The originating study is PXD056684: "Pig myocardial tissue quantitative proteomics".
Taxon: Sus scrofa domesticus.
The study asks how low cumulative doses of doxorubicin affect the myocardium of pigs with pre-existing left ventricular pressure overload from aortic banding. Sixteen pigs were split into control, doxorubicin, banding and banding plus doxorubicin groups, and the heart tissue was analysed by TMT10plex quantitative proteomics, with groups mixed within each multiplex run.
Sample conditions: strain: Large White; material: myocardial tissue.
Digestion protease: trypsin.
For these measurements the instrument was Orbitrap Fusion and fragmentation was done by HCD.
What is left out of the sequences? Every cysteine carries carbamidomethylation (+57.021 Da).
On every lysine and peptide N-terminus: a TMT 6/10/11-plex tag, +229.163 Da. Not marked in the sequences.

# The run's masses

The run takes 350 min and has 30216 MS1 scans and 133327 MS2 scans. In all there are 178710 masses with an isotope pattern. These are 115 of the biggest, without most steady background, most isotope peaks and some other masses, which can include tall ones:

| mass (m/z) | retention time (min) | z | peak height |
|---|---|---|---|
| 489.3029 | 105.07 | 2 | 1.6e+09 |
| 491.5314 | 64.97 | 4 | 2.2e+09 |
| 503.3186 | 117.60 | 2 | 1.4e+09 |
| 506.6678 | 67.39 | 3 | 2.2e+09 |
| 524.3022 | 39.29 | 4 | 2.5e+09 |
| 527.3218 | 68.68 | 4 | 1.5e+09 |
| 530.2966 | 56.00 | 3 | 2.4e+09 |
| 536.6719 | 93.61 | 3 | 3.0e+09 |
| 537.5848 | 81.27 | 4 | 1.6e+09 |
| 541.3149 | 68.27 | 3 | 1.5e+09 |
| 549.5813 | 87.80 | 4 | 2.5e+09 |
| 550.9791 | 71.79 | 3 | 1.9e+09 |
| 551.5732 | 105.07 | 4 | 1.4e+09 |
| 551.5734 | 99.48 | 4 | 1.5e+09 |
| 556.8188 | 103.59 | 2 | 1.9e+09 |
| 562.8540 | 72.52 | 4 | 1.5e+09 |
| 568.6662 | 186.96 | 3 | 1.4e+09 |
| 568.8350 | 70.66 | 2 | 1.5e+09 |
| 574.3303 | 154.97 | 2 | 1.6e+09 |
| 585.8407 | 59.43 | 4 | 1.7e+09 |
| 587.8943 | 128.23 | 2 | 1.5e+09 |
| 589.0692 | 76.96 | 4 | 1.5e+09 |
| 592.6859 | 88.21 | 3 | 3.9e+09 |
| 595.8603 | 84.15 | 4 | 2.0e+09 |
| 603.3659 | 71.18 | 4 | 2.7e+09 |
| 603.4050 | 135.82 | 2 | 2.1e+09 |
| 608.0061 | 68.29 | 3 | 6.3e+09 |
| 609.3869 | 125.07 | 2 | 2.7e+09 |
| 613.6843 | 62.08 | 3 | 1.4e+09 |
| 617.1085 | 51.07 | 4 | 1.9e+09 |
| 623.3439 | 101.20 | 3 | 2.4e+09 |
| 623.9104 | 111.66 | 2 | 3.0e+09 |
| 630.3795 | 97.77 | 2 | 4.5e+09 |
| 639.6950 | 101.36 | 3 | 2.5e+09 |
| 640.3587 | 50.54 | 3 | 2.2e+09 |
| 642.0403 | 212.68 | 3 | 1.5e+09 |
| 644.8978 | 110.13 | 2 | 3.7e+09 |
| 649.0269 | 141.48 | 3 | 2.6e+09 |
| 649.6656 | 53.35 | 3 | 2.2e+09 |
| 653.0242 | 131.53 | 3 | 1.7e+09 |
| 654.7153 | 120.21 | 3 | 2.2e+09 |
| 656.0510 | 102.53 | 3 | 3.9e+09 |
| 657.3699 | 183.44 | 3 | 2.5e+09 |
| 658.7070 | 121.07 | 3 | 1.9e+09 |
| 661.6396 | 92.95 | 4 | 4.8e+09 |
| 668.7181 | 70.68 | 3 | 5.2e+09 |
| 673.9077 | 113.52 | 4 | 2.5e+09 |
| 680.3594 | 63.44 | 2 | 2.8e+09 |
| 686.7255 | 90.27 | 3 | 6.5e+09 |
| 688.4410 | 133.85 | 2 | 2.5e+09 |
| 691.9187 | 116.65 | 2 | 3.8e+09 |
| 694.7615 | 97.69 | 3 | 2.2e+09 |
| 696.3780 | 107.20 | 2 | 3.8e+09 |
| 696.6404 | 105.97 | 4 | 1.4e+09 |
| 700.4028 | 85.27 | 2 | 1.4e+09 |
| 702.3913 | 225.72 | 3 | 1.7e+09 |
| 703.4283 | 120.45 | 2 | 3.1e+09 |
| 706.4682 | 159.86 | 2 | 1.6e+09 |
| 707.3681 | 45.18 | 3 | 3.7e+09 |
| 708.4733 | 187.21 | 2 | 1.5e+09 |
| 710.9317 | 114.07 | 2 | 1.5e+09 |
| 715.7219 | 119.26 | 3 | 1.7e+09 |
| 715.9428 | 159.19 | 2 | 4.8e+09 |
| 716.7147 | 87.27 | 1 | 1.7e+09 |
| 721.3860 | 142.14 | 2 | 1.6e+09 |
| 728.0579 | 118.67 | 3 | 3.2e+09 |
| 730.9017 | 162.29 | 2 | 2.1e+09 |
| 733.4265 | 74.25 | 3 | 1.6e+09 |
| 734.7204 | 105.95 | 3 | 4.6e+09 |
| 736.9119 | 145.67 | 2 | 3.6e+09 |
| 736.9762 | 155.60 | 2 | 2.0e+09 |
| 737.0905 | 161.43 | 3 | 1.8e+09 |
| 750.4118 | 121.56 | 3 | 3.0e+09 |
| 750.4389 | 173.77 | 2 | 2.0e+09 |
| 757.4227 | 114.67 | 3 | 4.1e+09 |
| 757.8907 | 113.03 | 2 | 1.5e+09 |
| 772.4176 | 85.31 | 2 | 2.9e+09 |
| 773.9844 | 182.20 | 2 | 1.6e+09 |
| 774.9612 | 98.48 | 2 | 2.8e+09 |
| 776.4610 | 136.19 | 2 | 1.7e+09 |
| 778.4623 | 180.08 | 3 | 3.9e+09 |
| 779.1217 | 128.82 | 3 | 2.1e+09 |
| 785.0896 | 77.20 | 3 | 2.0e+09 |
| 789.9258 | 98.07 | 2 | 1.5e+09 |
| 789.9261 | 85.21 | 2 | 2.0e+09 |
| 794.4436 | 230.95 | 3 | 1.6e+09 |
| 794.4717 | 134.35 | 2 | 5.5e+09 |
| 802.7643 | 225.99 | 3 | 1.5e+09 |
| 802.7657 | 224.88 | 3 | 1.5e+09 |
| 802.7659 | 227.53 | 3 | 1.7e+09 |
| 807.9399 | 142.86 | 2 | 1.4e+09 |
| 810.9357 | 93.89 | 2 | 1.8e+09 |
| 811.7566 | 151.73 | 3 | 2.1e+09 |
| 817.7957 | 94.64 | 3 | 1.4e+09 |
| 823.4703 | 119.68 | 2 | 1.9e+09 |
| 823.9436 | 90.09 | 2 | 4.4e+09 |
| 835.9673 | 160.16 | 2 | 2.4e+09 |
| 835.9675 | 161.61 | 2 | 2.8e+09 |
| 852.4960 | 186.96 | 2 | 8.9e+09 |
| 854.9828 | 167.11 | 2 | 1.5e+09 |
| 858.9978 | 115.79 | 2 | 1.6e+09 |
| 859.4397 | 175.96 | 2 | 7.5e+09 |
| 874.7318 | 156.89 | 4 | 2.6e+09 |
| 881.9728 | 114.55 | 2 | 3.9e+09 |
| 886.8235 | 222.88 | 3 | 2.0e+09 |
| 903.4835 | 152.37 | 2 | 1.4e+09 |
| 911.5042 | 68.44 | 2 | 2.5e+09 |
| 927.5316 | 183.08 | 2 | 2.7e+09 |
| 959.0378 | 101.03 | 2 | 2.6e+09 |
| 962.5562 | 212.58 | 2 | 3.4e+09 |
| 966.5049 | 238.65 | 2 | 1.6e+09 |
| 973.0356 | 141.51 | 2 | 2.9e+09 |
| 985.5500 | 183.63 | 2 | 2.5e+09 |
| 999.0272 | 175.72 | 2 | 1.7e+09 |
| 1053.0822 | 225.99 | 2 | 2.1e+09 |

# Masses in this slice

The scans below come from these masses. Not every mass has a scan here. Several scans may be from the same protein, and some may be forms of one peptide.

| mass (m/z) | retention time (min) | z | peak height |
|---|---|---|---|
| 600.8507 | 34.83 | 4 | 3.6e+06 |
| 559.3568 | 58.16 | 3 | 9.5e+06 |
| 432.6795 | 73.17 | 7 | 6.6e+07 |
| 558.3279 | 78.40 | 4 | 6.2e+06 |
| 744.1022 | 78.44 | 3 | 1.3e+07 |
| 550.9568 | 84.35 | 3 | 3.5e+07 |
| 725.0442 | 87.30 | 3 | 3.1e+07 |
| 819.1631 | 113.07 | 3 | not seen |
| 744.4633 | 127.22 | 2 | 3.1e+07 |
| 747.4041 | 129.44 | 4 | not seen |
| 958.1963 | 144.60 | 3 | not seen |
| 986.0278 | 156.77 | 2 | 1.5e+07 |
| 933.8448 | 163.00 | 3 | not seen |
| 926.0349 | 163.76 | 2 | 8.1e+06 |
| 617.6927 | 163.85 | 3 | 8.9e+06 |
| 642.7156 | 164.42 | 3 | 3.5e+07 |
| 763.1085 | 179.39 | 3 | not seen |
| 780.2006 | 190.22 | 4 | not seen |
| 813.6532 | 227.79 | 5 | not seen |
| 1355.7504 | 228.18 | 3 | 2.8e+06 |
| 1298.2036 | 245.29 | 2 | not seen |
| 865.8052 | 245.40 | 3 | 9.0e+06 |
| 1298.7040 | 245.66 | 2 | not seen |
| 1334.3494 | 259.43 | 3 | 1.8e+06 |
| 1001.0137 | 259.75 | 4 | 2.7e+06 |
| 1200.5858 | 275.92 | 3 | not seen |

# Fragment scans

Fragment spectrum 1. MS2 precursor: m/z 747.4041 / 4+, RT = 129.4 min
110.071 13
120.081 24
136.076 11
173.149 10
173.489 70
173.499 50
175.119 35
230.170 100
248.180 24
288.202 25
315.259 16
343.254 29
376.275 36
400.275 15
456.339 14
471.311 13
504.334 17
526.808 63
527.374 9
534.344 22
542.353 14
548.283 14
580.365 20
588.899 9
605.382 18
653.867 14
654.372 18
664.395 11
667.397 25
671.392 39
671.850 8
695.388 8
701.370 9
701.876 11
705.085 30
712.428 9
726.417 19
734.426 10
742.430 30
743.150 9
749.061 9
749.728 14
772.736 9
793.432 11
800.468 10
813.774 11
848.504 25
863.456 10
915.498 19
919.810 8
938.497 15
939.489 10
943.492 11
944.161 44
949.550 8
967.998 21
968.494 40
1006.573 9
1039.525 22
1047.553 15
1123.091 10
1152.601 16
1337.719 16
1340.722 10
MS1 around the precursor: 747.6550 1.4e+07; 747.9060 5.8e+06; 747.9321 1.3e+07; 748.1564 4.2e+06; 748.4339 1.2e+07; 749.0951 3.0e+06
Interpreted peaks: 120.081: immonium F, 136.076: immonium Y, 175.119: y1, 230.170: intact tag, 400.275: b2, 471.311: b3, 526.808: y6++, 542.353: b4, 548.283: y4, 664.395: b9++, 671.392: b5, 701.370: y9++, 701.876: y9++ M+1, 742.430: b6, 743.150: p-NH3++++, 749.061: y14+++, 772.736: y15+++, 793.432: b11++, 813.774: b16+++, 967.998: b14++, 968.494: b14++ M+1, 1123.091: y14++
Best match: GIAAEAPMKEEYADFKPFER [very strong, 98%]
Likely co-fragmented peptide: LLASADDFGK/2 at m/z 747.93, with 376.275: y1, 456.339: b2, 527.374: b3, 580.365: y3, 695.388: y4, 800.468: b6, 915.498: b7, 1039.525: y8, 1152.601: y9

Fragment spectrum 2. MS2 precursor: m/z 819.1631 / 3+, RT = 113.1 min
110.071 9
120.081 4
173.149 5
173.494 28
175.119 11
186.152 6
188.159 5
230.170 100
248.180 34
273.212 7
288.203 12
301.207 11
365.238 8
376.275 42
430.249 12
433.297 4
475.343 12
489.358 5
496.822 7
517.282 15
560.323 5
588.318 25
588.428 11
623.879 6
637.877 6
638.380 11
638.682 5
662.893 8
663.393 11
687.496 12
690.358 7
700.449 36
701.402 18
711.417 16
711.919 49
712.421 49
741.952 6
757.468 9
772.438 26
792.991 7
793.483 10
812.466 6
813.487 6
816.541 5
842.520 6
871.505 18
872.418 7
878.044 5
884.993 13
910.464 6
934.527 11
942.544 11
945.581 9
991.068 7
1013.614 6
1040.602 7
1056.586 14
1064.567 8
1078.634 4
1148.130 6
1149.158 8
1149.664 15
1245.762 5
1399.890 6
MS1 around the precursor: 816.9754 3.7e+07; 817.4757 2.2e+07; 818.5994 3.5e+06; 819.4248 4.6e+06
Interpreted peaks: 230.170: intact tag, 273.212: a1, 301.207: b1, 376.275: y1, 430.249: b2, 475.343: y2, 517.282: b3, 560.323: a4, 588.318: b4, 588.428: y3, 687.496: y4, 700.449: y8++, 701.402: b5, 757.468: y9++, 772.438: b6, 792.991: y10++, 812.466: internal PKEEV, 813.487: p-NH3+++, 816.541: y5, 842.520: y11++, 871.505: b7, 878.044: y12++, 884.993: b13++, 934.527: b14++, 942.544: b8, 945.581: y6, 991.068: b15++, 1013.614: y15++, 1040.602: b16++, 1056.586: b9, 1399.890: y8
Best match: AESAIAVANPKEEVIVK [very strong, 99%]

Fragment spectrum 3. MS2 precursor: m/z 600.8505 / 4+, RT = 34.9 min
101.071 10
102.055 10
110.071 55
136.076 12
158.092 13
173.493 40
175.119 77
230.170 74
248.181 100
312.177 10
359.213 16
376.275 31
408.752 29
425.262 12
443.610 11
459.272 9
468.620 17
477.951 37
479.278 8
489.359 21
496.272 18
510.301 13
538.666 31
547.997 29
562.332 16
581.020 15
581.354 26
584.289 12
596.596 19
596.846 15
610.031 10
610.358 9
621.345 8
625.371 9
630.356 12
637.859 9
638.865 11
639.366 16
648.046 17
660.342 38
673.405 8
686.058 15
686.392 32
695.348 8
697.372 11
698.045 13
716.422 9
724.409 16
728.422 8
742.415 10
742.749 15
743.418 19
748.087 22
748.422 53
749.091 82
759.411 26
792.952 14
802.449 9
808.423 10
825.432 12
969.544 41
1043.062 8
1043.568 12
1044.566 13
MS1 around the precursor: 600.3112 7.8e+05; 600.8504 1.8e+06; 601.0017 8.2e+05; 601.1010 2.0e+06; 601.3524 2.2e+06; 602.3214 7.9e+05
Interpreted peaks: 102.055: immonium E, 158.092: y1-NH3, 175.119: y1, 230.170: intact tag, 408.752: b3++, 477.951: b6+++, 510.301: b7+++, 547.997: b8+++, 581.020: b9+++, 581.354: b9+++ M+1, 596.596: p-NH3++++, 596.846: p-NH3++++ M+1, 610.031: b10+++, 648.046: b11+++, 660.342: y6, 686.058: b12+++, 686.392: y14+++, 716.422: b6++, 728.422: y11++, 759.411: y7, 792.952: y12++, 969.544: y9
Best match: NKDEKEPLVSNNAVR [very strong, 99%]

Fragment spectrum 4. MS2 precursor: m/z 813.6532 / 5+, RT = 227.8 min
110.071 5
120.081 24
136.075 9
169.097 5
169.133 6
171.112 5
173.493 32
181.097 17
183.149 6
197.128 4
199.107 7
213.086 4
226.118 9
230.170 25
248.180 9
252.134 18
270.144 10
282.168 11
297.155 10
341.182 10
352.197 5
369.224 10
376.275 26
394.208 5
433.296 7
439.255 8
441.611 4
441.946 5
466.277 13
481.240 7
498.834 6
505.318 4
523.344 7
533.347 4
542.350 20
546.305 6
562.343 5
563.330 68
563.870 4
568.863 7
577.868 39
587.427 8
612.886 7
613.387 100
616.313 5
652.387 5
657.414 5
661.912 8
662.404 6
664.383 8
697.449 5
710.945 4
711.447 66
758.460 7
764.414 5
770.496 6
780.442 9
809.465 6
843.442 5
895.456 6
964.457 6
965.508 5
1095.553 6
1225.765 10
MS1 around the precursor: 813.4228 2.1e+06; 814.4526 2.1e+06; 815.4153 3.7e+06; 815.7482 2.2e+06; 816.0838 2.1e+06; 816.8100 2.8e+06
Interpreted peaks: 120.081: immonium F, 169.097: internal PA, 169.133: internal PV-CO, 171.112: internal GL, 181.097: internal PT-H2O, 197.128: internal PV, 199.107: internal PT, 226.118: internal PAG, 230.170: intact tag, 252.134: internal PTA-H2O, 270.144: internal PTA, 282.168: y5++, 297.155: internal PAAG, 341.182: internal PTAA, 352.197: y3-NH3, 369.224: y3, 394.208: internal PAGAP, 439.255: internal PLLD, 466.277: y4, 481.240: internal PSPAGA, 498.834: b6++, 533.347: b7-H2O++, 542.350: b7++, 546.305: y5-NH3, 563.330: y5, 568.863: b8-H2O++, 577.868: b8++, 587.427: b1, 613.387: b9++, 661.912: b10++, 662.404: y6, 711.447: b11++, 809.465: y7, 1095.553: y10, 1225.765: b9
Best match: KPAAGLSAAPVPTAAAAPSPAGAPLLDFGNDFVPPPPR [strong, 90%]

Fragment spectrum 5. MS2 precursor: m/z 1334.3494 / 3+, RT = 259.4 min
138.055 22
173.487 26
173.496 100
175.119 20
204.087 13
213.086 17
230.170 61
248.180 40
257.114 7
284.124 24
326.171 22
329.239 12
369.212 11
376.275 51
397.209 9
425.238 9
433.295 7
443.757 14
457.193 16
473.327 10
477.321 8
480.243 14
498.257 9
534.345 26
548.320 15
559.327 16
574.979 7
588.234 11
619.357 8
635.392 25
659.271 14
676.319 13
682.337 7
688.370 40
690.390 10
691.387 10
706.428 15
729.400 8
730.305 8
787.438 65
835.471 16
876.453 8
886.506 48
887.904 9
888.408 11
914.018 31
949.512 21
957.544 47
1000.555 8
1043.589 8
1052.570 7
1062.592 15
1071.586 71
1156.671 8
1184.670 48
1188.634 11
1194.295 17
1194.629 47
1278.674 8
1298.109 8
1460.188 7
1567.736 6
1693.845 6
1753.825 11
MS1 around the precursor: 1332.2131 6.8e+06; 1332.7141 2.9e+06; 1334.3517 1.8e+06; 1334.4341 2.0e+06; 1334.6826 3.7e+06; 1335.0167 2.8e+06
Interpreted peaks: 213.086: internal PD, 230.170: intact tag, 284.124: internal PEG, 326.171: internal PDL, 329.239: b1, 369.212: internal GLTP, 376.275: y1, 397.209: internal IPEG, 425.238: internal PDLV, 477.321: y2, 498.257: internal PEGLT, 534.345: y3, 559.327: b3, 635.392: y4, 682.337: internal PDLVQE, 688.370: b4, 706.428: y5, 787.438: b5, 835.471: y6, 886.506: b6, 949.512: y7, 957.544: b7, 1043.589: a8, 1062.592: y8, 1071.586: b8, 1156.671: a9, 1184.670: b9, 1278.674: y10, 1567.736: y12
Best match: VTEEVVANIPEGLTPDLVQEACESELNEATGTK [very strong, 99%]

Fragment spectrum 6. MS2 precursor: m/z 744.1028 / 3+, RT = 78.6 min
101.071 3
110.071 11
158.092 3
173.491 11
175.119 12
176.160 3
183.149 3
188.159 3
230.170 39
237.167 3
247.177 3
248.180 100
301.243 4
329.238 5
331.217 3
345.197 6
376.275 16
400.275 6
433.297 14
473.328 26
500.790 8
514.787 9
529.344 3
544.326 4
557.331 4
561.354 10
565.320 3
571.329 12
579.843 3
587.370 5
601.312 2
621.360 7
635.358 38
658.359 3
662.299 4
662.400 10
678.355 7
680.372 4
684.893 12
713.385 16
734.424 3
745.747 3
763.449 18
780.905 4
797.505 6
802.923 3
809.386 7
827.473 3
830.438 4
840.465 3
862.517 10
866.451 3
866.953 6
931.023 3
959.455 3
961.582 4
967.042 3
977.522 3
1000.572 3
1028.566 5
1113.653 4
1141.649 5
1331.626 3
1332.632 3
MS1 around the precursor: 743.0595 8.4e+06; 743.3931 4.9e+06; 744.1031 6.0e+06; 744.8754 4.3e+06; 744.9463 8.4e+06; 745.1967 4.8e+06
Interpreted peaks: 101.071: immonium Q, 230.170: intact tag, 376.275: y1, 433.297: y2, 514.787: b8++, 544.326: y3-NH3, 561.354: y3, 571.329: b9++, 635.358: b10++, 662.400: y4, 684.893: b11++, 734.424: b12++, 763.449: y5, 862.517: y6, 961.582: y7, 1000.572: a8, 1028.566: b8, 1113.653: a9, 1141.649: b9
Best match: NRPSSGSLIQVVTTQGK [very strong, 99%]

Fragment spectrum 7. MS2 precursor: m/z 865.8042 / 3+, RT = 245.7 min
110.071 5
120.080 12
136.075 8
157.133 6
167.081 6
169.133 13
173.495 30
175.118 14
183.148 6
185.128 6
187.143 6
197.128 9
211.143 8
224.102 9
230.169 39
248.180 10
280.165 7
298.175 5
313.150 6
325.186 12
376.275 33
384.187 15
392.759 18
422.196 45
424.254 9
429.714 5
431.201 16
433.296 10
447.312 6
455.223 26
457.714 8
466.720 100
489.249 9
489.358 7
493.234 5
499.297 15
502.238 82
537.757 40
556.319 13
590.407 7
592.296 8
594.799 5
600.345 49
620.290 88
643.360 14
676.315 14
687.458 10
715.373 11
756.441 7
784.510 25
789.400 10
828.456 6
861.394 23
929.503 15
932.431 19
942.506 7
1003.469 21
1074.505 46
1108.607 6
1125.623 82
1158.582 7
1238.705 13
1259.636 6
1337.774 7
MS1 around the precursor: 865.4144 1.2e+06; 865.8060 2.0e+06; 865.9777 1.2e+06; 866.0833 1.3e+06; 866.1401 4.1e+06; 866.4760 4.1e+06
Interpreted peaks: 175.118: y1, 230.169: intact tag, 280.165: internal PVT-H2O, 298.175: internal PVT, 313.150: internal PSGA, 325.186: internal PLN, 384.187: internal PSGAA, 455.223: internal PSGAAA, 489.249: b3, 499.297: y4, 592.296: a4, 600.345: y5, 620.290: b4, 715.373: y6, 828.456: y7, 861.394: b7, 929.503: y8, 932.431: b8, 1003.469: b9, 1074.505: b10, 1125.623: y10, 1238.705: y11, 1337.774: y12
Best match: DSGMPSGAAAIAVLPVTLDTPLNR [very strong, 99%]
Likely co-fragmented peptide: AVNEIGESEPSLPLNVVIQDDEVPPTIK/4 at m/z 865.98, with 376.275: y1, 489.358: y2, 590.407: y3, 643.360: b4, 687.458: y4, 756.441: b5, 784.510: y5, 942.506: b7, 1158.582: b9

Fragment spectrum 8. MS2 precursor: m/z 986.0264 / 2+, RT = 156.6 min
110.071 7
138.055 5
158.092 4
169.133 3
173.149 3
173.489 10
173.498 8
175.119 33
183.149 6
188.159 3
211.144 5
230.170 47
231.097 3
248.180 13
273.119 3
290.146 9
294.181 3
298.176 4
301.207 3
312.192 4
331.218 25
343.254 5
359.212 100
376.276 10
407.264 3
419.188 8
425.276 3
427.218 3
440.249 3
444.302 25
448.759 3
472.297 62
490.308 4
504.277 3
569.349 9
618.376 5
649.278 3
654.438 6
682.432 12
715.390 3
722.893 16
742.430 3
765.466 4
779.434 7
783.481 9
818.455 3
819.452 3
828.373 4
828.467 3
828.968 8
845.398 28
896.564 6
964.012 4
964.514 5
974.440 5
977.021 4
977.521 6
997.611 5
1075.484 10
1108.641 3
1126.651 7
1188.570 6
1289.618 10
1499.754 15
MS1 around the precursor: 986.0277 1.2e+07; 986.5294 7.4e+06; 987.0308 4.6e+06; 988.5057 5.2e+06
Interpreted peaks: 158.092: y1-NH3, 175.119: y1, 183.149: internal LP-CO, 211.144: internal LP, 230.170: intact tag, 231.097: internal TE, 273.119: y2-NH3, 290.146: y2, 294.181: internal PIT-H2O, 298.176: internal PVT, 312.192: internal PIT, 331.218: a1, 359.212: b1, 419.188: y3, 425.276: internal LPIT, 427.218: internal TEPV, 444.302: a2, 472.297: b2, 569.349: b3, 649.278: y5, 654.438: a4, 682.432: b4, 765.466: b5-H2O, 783.481: b5, 828.373: y7-NH3, 845.398: y7, 896.564: b6, 974.440: y8, 977.021: p-H2O++, 977.521: p-NH3++, 997.611: b7, 1075.484: y9, 1108.641: b8-H2O, 1126.651: b8, 1188.570: y10, 1289.618: y11, 1499.754: y13
Best match: ELPITLTEPVTEEDR [very strong, 99%]

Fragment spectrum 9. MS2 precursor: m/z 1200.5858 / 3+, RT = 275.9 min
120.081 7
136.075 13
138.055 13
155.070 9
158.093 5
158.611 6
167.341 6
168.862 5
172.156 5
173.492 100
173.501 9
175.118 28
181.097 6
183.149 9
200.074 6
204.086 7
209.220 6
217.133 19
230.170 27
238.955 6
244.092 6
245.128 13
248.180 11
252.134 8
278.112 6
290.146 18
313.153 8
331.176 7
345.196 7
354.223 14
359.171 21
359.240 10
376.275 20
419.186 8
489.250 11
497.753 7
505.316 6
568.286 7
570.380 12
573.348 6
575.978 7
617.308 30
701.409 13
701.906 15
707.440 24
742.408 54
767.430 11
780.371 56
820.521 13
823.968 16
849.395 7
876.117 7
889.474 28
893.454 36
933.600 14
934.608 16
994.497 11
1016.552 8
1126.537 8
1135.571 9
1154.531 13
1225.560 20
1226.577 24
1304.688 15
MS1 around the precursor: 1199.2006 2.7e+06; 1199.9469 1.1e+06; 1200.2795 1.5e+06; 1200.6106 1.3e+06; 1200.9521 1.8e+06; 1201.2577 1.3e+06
Interpreted peaks: 120.081: immonium F, 136.075: immonium Y, 158.093: y1-NH3, 175.118: y1, 230.170: intact tag, 290.146: y2, 345.196: b1, 359.171: internal PFN, 419.186: y3, 489.250: b3, 617.308: b5, 742.408: y6, 780.371: b6, 889.474: y7, 893.454: b7, 994.497: b8, 1126.537: a9, 1154.531: b9, 1225.560: b10, 1304.688: y11
Best match: DGSGAYITCAPFNPTATENVSTNIFPLLEDR [strong, 90%]
Likely co-fragmented peptide: VLGAHIIGPGAGEMINEAALALEYGASCEDIAR/3 at m/z 1199.95, with 359.240: y3, 570.380: b4, 707.440: b5, 820.521: b6, 933.600: b7

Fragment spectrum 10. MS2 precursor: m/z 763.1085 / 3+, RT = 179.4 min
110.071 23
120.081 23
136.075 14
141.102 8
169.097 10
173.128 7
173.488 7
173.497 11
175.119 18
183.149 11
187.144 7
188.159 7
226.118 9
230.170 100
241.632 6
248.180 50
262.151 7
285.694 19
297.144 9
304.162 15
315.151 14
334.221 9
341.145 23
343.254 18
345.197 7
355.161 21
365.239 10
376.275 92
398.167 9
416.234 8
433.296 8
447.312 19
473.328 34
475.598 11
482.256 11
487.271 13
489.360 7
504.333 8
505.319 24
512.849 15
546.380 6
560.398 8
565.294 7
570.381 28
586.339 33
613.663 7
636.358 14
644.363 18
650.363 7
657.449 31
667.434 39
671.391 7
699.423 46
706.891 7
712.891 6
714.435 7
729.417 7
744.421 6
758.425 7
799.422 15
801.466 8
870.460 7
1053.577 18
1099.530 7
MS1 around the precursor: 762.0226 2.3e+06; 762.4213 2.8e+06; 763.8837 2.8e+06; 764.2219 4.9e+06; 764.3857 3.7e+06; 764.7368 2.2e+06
Interpreted peaks: 226.118: internal PAG, 230.170: intact tag, 285.694: y3++, 334.221: y4++, 341.145: internal PAGD, 355.161: internal PAAD, 376.275: y1, 416.234: b2, 473.328: y2, 487.271: b3, 565.294: internal PAADLP, 570.381: y3, 586.339: b4, 667.434: y4, 699.423: b5, 1053.577: b9
Best match: ADAVLPAADLPAGDLPPPK picked at isotope +1 [very strong, 98%]

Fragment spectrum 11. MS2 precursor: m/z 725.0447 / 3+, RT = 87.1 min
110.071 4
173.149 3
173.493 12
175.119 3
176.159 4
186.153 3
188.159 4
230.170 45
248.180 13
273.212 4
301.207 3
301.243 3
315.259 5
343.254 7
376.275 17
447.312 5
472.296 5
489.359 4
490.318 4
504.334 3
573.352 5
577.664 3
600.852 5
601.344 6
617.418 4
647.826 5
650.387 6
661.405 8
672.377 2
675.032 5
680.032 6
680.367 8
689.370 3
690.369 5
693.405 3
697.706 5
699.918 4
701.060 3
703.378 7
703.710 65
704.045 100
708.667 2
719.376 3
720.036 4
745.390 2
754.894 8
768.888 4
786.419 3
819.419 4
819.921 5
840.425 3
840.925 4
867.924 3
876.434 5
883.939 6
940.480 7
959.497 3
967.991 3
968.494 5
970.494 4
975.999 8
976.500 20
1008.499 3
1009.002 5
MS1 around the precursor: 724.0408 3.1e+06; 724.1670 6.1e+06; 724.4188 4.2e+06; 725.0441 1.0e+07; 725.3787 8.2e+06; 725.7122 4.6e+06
Interpreted peaks: 175.119: y1, 230.170: intact tag, 315.259: a1, 343.254: b1, 472.296: b2, 601.344: b3, 745.390: b5, 970.494: y9
Best match: LEEGSLSQEPGPELQSSR picked at isotope +1 [very weak, 35%]

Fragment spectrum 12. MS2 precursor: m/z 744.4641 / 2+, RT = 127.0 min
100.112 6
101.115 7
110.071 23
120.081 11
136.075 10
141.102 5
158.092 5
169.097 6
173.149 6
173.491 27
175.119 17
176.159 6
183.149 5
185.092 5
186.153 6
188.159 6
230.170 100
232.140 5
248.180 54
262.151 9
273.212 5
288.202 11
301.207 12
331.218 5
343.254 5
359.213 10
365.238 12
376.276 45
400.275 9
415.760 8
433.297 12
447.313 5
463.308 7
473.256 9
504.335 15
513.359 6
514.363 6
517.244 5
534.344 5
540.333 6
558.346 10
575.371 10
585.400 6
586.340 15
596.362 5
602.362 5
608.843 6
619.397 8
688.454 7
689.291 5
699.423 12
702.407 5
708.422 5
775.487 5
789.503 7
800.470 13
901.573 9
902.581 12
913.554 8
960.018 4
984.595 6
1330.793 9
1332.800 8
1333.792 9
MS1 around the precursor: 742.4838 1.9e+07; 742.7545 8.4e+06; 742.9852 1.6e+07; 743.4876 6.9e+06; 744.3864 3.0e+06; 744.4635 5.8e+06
Interpreted peaks: 230.170: intact tag, 331.218: a1, 359.213: b1, 376.276: y1, 447.313: y2, 473.256: b3, 504.335: y3, 558.346: y4-NH3, 575.371: y4, 586.340: b4, 688.454: y5, 699.423: b5, 789.503: y6, 800.470: b6, 902.581: y7, 913.554: b7, 984.595: b8
Best match: EGGLLTLAGAK [very strong, 99%]

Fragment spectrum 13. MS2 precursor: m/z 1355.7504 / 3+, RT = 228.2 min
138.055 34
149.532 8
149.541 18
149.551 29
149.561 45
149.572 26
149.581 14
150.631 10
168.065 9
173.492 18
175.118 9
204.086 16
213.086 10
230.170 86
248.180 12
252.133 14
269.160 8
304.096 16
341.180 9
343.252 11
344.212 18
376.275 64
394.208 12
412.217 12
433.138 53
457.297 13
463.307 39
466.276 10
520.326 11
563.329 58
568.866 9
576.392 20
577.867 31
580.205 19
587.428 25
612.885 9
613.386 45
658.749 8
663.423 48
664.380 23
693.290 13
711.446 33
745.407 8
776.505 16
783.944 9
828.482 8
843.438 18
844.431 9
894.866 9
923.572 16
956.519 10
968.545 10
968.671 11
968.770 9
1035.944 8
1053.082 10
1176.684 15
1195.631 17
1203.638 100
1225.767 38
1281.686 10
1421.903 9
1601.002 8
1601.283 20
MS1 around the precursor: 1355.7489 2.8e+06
Interpreted peaks: 175.118: y1, 230.170: intact tag, 466.276: y4, 563.329: y5, 568.866: b8-H2O++, 577.867: b8++, 587.428: b1, 613.386: b9++, 711.446: b11++, 1225.767: b9
Best match: KPAAGLSAAPVPTAAAAPSPAGAPLLDFGNDFVPPPPR picked at isotope +1 [weak, 60%]

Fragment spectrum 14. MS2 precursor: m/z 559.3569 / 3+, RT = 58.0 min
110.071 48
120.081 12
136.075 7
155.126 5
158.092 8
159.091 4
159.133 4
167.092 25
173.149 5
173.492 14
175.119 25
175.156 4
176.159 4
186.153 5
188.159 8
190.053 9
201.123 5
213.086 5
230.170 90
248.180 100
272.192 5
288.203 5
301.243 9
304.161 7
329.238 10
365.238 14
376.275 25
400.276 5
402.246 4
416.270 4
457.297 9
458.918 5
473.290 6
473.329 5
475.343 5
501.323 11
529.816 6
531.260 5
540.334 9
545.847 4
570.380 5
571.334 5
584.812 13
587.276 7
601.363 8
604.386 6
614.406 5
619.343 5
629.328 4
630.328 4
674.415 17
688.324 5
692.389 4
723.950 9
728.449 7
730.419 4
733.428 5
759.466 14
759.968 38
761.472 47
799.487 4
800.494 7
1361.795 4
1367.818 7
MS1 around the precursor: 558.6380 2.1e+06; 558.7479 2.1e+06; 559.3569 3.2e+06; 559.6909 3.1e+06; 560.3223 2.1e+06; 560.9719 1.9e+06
Interpreted peaks: 230.170: intact tag, 301.243: a1, 329.238: b1, 376.275: y1, 416.270: b2, 473.290: b3, 475.343: y2, 545.847: y5++, 601.363: b7++, 604.386: y3, 674.415: y8++, 733.428: y4
Best match: VSGIKEEVK [strong, 90%]

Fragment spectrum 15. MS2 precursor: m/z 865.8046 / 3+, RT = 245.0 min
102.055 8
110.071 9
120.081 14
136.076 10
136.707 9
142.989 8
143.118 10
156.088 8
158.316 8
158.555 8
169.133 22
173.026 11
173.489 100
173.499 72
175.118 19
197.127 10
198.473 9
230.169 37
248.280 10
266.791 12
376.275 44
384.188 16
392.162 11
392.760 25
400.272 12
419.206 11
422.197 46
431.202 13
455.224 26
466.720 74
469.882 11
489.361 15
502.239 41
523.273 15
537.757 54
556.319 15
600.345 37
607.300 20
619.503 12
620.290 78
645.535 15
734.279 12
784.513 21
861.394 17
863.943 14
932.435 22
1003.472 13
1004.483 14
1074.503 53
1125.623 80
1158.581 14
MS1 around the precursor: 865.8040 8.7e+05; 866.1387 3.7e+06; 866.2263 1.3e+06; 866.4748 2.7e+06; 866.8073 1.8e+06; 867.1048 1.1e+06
The same precursor as scan 7. The peaks in common include that scan's b4, b7, b8, b9, b10, y1, y5 and y10.
Interpreted peaks: 175.118: y1, 230.169: intact tag, 384.188: internal PSGAA, 455.224: internal PSGAAA, 600.345: y5, 620.290: b4, 861.394: b7, 932.435: b8, 1003.472: b9, 1004.483: b9 M+1, 1074.503: b10, 1125.623: y10
Best match: DSGMPSGAAAIAVLPVTLDTPLNR [strong, 90%]

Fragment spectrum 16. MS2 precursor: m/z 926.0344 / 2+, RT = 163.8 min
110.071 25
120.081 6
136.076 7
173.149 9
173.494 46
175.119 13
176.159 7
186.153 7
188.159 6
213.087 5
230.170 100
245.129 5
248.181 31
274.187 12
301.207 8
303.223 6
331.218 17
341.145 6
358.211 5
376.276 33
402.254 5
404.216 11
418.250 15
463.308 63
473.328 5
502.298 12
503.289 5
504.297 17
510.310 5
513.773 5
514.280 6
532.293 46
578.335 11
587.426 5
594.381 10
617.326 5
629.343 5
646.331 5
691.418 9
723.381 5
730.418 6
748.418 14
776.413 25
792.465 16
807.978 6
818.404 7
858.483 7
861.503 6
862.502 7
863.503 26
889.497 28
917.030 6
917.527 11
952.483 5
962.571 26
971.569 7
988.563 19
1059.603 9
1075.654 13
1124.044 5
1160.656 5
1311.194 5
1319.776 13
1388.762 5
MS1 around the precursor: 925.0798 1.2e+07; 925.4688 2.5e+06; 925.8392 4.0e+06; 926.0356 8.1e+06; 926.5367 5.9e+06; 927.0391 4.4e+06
Interpreted peaks: 120.081: immonium F, 230.170: intact tag, 245.129: internal PF, 303.223: a1, 331.218: b1, 358.211: internal PFL, 376.276: y1, 418.250: b2, 463.308: y2, 504.297: a3, 514.280: b3-H2O, 532.293: b3, 578.335: y3, 629.343: b4, 691.418: y4, 748.418: a5, 776.413: b5, 792.465: y5, 861.503: a6, 863.503: y6, 889.497: b6, 917.030: p-H2O++, 917.527: p-NH3++, 962.571: y7, 988.563: b7, 1059.603: b8, 1075.654: y8, 1160.656: b9, 1319.776: y10, 1388.762: b11
Best match: TSNPFLVATLDSK [very strong, 99%]

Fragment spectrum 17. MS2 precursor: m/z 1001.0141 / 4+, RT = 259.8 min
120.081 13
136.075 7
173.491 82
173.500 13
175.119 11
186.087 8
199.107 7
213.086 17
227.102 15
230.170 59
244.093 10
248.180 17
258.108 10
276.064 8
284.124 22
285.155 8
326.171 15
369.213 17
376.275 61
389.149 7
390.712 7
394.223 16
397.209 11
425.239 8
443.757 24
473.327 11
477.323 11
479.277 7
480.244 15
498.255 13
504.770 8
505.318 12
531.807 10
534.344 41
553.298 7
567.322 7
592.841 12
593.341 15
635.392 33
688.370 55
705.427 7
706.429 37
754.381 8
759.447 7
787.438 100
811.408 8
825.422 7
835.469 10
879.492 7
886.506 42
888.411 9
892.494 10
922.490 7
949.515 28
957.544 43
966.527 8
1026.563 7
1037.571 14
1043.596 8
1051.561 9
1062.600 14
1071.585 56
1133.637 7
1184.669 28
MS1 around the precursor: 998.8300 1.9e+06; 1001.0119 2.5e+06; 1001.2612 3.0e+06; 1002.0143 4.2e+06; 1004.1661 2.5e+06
The same neutral mass as scan 5, in a different charge state and at about the same time. Recurring here: that scan's y1, y2, y3, y4, y5, y6, y7 and y8.
Interpreted peaks: 186.087: internal AN, 199.107: internal TP, 213.086: internal PD, 227.102: internal PE, 230.170: intact tag, 244.093: internal NE, 258.108: internal QE, 284.124: internal PEG, 285.155: internal VAN, 326.171: internal PDL, 369.213: internal GLTP, 376.275: y1, 397.209: internal IPEG, 425.239: internal PDLV, 477.323: y2, 498.255: internal PEGLT, 531.807: y8++, 534.344: y3, 553.298: internal PDLVQ, 635.392: y4, 688.370: b4, 706.429: y5, 759.447: a5, 787.438: b5, 835.469: y6, 886.506: b6, 949.515: y7, 957.544: b7, 1043.596: a8, 1062.600: y8, 1071.585: b8, 1184.669: b9
Best match: VTEEVVANIPEGLTPDLVQEACESELNEATGTK [strong, 90%]

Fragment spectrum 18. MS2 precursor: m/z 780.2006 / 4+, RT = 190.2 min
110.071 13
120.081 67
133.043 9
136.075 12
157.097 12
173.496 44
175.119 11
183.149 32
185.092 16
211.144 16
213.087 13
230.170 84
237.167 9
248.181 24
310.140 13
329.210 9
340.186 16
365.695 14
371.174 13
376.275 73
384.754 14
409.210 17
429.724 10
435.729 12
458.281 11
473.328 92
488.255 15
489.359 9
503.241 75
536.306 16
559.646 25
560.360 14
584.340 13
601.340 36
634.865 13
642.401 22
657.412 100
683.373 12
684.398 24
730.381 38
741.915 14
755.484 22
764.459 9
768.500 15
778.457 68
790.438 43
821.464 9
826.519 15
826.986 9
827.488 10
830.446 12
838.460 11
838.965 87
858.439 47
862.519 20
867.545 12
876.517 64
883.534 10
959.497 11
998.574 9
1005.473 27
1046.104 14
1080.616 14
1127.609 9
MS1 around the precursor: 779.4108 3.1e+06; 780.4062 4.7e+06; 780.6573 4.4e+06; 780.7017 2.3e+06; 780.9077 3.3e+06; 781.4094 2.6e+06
Interpreted peaks: 133.043: immonium C(cam), 230.170: intact tag, 237.167: y2++, 329.210: y4++, 340.186: internal PLE, 371.174: internal CPL, 376.275: y1, 458.281: b2, 473.328: y2, 536.306: internal PVPLE, 560.360: y3, 642.401: b4, 657.412: y4, 755.484: b5, 778.457: b11++, 826.519: b6, 826.986: b12++, 827.488: b12++ M+1, 867.545: y6, 876.517: b13++, 998.574: b8, 1046.104: b16++, 1127.609: b9
Best match: VELALAGDEAKPVPLECPLPSPK [very strong, 99%]

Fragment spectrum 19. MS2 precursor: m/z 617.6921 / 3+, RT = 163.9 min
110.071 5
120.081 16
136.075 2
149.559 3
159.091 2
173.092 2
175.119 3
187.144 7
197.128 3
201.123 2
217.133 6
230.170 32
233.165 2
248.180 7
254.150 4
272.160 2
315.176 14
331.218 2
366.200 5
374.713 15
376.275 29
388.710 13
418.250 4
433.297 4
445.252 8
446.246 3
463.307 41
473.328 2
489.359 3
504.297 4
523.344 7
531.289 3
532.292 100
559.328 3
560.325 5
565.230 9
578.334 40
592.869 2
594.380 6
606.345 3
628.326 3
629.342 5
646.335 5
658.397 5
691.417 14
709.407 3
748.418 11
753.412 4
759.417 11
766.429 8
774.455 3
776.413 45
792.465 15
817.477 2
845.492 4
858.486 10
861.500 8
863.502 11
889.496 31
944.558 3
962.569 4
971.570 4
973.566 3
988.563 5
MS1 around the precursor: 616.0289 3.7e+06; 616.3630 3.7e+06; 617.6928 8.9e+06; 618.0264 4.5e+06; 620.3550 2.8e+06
The same neutral mass as scan 16, in a different charge state and at about the same time. Shared peaks include scan 16's b7, y1, y2, y3, y4, y5, y6 and y7.
Interpreted peaks: 120.081: immonium F, 173.092: internal AT, 230.170: intact tag, 254.150: internal VAT-H2O, 272.160: internal VAT, 331.218: b1, 376.275: y1, 418.250: b2, 463.307: y2, 504.297: a3, 532.292: b3, 560.325: y3-H2O, 578.334: y3, 629.342: b4, 691.417: y4, 748.418: a5, 774.455: y5-H2O, 776.413: b5, 792.465: y5, 845.492: y6-H2O, 861.500: a6, 863.502: y6, 889.496: b6, 944.558: y7-H2O, 962.569: y7, 988.563: b7
Best match: TSNPFLVATLDSK [very strong, 99%]

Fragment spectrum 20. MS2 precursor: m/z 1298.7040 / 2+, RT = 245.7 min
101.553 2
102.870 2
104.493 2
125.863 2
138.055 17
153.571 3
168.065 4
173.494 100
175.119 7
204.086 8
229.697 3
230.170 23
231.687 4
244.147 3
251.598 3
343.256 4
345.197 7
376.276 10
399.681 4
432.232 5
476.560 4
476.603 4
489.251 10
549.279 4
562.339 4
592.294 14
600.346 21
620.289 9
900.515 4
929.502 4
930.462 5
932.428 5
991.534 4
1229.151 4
Interpreted peaks: 175.119: y1, 230.170: intact tag, 345.197: b1, 432.232: b2, 489.251: b3, 592.294: a4, 600.346: y5, 620.289: b4, 929.502: y8, 932.428: b8
Best match: DSGMPSGAAAIAVLPVTLDTPLNR picked at isotope +1 [strong, 90%]

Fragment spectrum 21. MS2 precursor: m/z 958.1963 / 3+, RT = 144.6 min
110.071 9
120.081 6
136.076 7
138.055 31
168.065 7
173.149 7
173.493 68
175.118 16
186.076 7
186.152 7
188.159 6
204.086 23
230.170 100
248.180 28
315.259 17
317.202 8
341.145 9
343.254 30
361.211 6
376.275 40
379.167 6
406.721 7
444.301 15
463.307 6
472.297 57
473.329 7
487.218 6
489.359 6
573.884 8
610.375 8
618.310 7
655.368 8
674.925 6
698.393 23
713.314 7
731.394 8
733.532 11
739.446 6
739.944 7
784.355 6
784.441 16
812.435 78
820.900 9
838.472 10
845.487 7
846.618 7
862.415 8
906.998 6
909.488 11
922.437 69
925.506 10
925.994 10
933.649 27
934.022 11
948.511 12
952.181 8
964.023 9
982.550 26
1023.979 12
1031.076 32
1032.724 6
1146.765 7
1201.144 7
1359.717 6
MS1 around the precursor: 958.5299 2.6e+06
Interpreted peaks: 136.076: immonium Y, 230.170: intact tag, 315.259: a1, 341.145: internal PEN, 343.254: b1, 376.275: y1, 444.301: a2, 472.297: b2, 487.218: internal PPYE, 573.884: y6++, 674.925: y8++, 698.393: b4, 713.314: internal PPPYEE, 733.532: y2, 739.446: y9++, 739.944: y9++ M+1, 784.441: a5, 812.435: b5, 846.618: y3, 909.488: b6, 925.506: y12-NH3++, 933.649: y4, 934.022: y12++, 982.550: y13++, 1031.076: y14++, 1032.724: y5, 1146.765: y6, 1201.144: y17++
Best match: LEPENPPPYEEAMNVSLKK [very strong, 99%]

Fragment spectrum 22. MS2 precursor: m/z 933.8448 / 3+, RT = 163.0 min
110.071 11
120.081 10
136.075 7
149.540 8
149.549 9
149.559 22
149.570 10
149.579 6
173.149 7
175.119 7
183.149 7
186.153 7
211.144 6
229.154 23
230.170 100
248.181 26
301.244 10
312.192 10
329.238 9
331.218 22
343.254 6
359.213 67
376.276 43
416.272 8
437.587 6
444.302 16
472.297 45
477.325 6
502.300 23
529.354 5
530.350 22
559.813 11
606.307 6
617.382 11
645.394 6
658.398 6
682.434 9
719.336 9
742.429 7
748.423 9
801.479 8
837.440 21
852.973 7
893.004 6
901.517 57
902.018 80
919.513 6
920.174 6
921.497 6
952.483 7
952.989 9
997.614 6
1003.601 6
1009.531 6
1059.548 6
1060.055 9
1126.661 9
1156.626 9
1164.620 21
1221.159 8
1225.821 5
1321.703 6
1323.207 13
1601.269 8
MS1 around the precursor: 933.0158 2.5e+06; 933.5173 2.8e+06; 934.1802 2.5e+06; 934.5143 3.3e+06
Compared with scan 8, this peptide measures about 828.47 Da heavier. Recurring here: that scan's b1, b2, b4, b7 and b8. Moved by the same mass: that scan's y1 to 1003.601 (y7 here).
Interpreted peaks: 230.170: intact tag, 312.192: internal PIT, 331.218: a1, 359.213: b1, 376.276: y1, 416.272: y2-NH3, 444.302: a2, 472.297: b2, 502.300: y7++, 530.350: y3, 559.813: y8++, 617.382: y4, 682.434: b4, 748.423: y5, 837.440: y13++, 952.483: y15++, 952.989: y15++ M+1, 997.614: b7, 1003.601: y7, 1059.548: y17++, 1060.055: y17++ M+1, 1126.661: b8, 1164.620: y19++, 1221.159: y20++
Best match: ELPITLTEPVTEEDRVMSPGK [very strong, 99%]

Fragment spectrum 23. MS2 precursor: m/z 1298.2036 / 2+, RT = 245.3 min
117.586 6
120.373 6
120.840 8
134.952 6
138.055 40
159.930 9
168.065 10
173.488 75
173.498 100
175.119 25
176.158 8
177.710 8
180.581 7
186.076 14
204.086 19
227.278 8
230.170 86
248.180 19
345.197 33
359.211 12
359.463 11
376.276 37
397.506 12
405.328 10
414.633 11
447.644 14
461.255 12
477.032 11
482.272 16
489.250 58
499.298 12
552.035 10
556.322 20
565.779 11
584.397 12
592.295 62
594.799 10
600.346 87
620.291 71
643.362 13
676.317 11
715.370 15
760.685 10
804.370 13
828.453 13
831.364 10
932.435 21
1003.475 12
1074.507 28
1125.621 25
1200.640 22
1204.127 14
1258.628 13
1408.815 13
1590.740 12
The same neutral mass as scan 15, in a different charge state and at about the same time. Shared peaks include that scan's b4, b8, b9, b10, y1, y5 and y10.
Interpreted peaks: 175.119: y1, 230.170: intact tag, 345.197: b1, 461.255: a3, 482.272: y4-NH3, 489.250: b3, 499.298: y4, 592.295: a4, 600.346: y5, 620.291: b4, 715.370: y6, 804.370: b6, 828.453: y7, 932.435: b8, 1003.475: b9, 1074.507: b10, 1125.621: y10, 1258.628: b12, 1408.815: y13
Best match: DSGMPSGAAAIAVLPVTLDTPLNR [very strong, 99%]

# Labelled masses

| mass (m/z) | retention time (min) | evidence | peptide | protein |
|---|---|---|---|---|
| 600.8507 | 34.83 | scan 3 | NKDEKEPLVSNNAVR | RTN4 |
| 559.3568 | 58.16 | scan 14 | VSGIKEEVK | RTN4 |
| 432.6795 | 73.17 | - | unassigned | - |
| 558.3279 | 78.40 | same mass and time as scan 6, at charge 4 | NRPSSGSLIQVVTTQGK | QDPR |
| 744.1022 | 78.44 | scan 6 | NRPSSGSLIQVVTTQGK | QDPR |
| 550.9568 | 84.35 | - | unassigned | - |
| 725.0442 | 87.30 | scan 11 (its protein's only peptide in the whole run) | LEEGSLSQEPGPELQSSR picked at isotope +1 (only a guess) | AKAP1, if the peptide is right (rests on one peptide) |
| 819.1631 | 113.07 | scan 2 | AESAIAVANPKEEVIVK | RTN4 |
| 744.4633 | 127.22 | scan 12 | EGGLLTLAGAK | QDPR |
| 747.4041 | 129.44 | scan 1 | GIAAEAPMKEEYADFKPFER | RTN4 |
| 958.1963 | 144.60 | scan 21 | LEPENPPPYEEAMNVSLKK | RTN4 |
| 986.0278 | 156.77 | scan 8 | ELPITLTEPVTEEDR | RTN4 |
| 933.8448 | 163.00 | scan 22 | ELPITLTEPVTEEDRVMSPGK | RTN4 |
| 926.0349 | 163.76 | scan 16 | TSNPFLVATLDSK | RTN4 |
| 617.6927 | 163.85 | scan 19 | TSNPFLVATLDSK | RTN4 |
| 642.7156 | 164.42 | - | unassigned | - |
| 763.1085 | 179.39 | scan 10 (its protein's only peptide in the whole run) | ADAVLPAADLPAGDLPPPK picked at isotope +1 | AKAP1 (rests on one peptide) |
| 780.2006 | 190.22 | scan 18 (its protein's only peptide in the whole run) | VELALAGDEAKPVPLECPLPSPK | AKAP1 (rests on one peptide) |
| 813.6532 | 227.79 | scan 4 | KPAAGLSAAPVPTAAAAPSPAGAPLLDFGNDFVPPPPR | RTN4 |
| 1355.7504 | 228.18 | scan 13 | KPAAGLSAAPVPTAAAAPSPAGAPLLDFGNDFVPPPPR picked at isotope +1 (uncertain) | RTN4, if the peptide is right |
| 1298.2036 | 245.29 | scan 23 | DSGMPSGAAAIAVLPVTLDTPLNR | QDPR |
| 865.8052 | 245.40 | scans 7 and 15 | DSGMPSGAAAIAVLPVTLDTPLNR | QDPR |
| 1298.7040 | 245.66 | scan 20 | DSGMPSGAAAIAVLPVTLDTPLNR picked at isotope +1 | QDPR |
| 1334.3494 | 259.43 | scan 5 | VTEEVVANIPEGLTPDLVQEACESELNEATGTK | RTN4 |
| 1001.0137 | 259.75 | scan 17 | VTEEVVANIPEGLTPDLVQEACESELNEATGTK | RTN4 |
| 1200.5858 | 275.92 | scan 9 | DGSGAYITCAPFNPTATENVSTNIFPLLEDR | RTN4 |

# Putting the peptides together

- Scans 1, 2, 3, 4, 5, 8, 9, 14, 16, 17, 19, 21 and 22: 11 peptides of Reticulon (RTN4, A0A8D1UIZ3). These scans cover residues 60-97, 317-348, 350-370, 379-398, 463-493, 521-533, 545-577 and 659-686 of its 1199 residues. Scan 13 may belong here too.
- Scans 6, 7, 12, 15, 20 and 23: 3 peptides of Dihydropteridine reductase (QDPR, Q8MJ30). These scans cover residues 127-137, 167-190 and 219-235 of its 243 residues.
- Scans 10 and 18: 2 peptides of A-kinase anchor protein 1, mitochondrial (AKAP1, E7FLX9). These scans cover residues 130-152 and 386-404 of its 874 residues. Scan 11 may belong here too.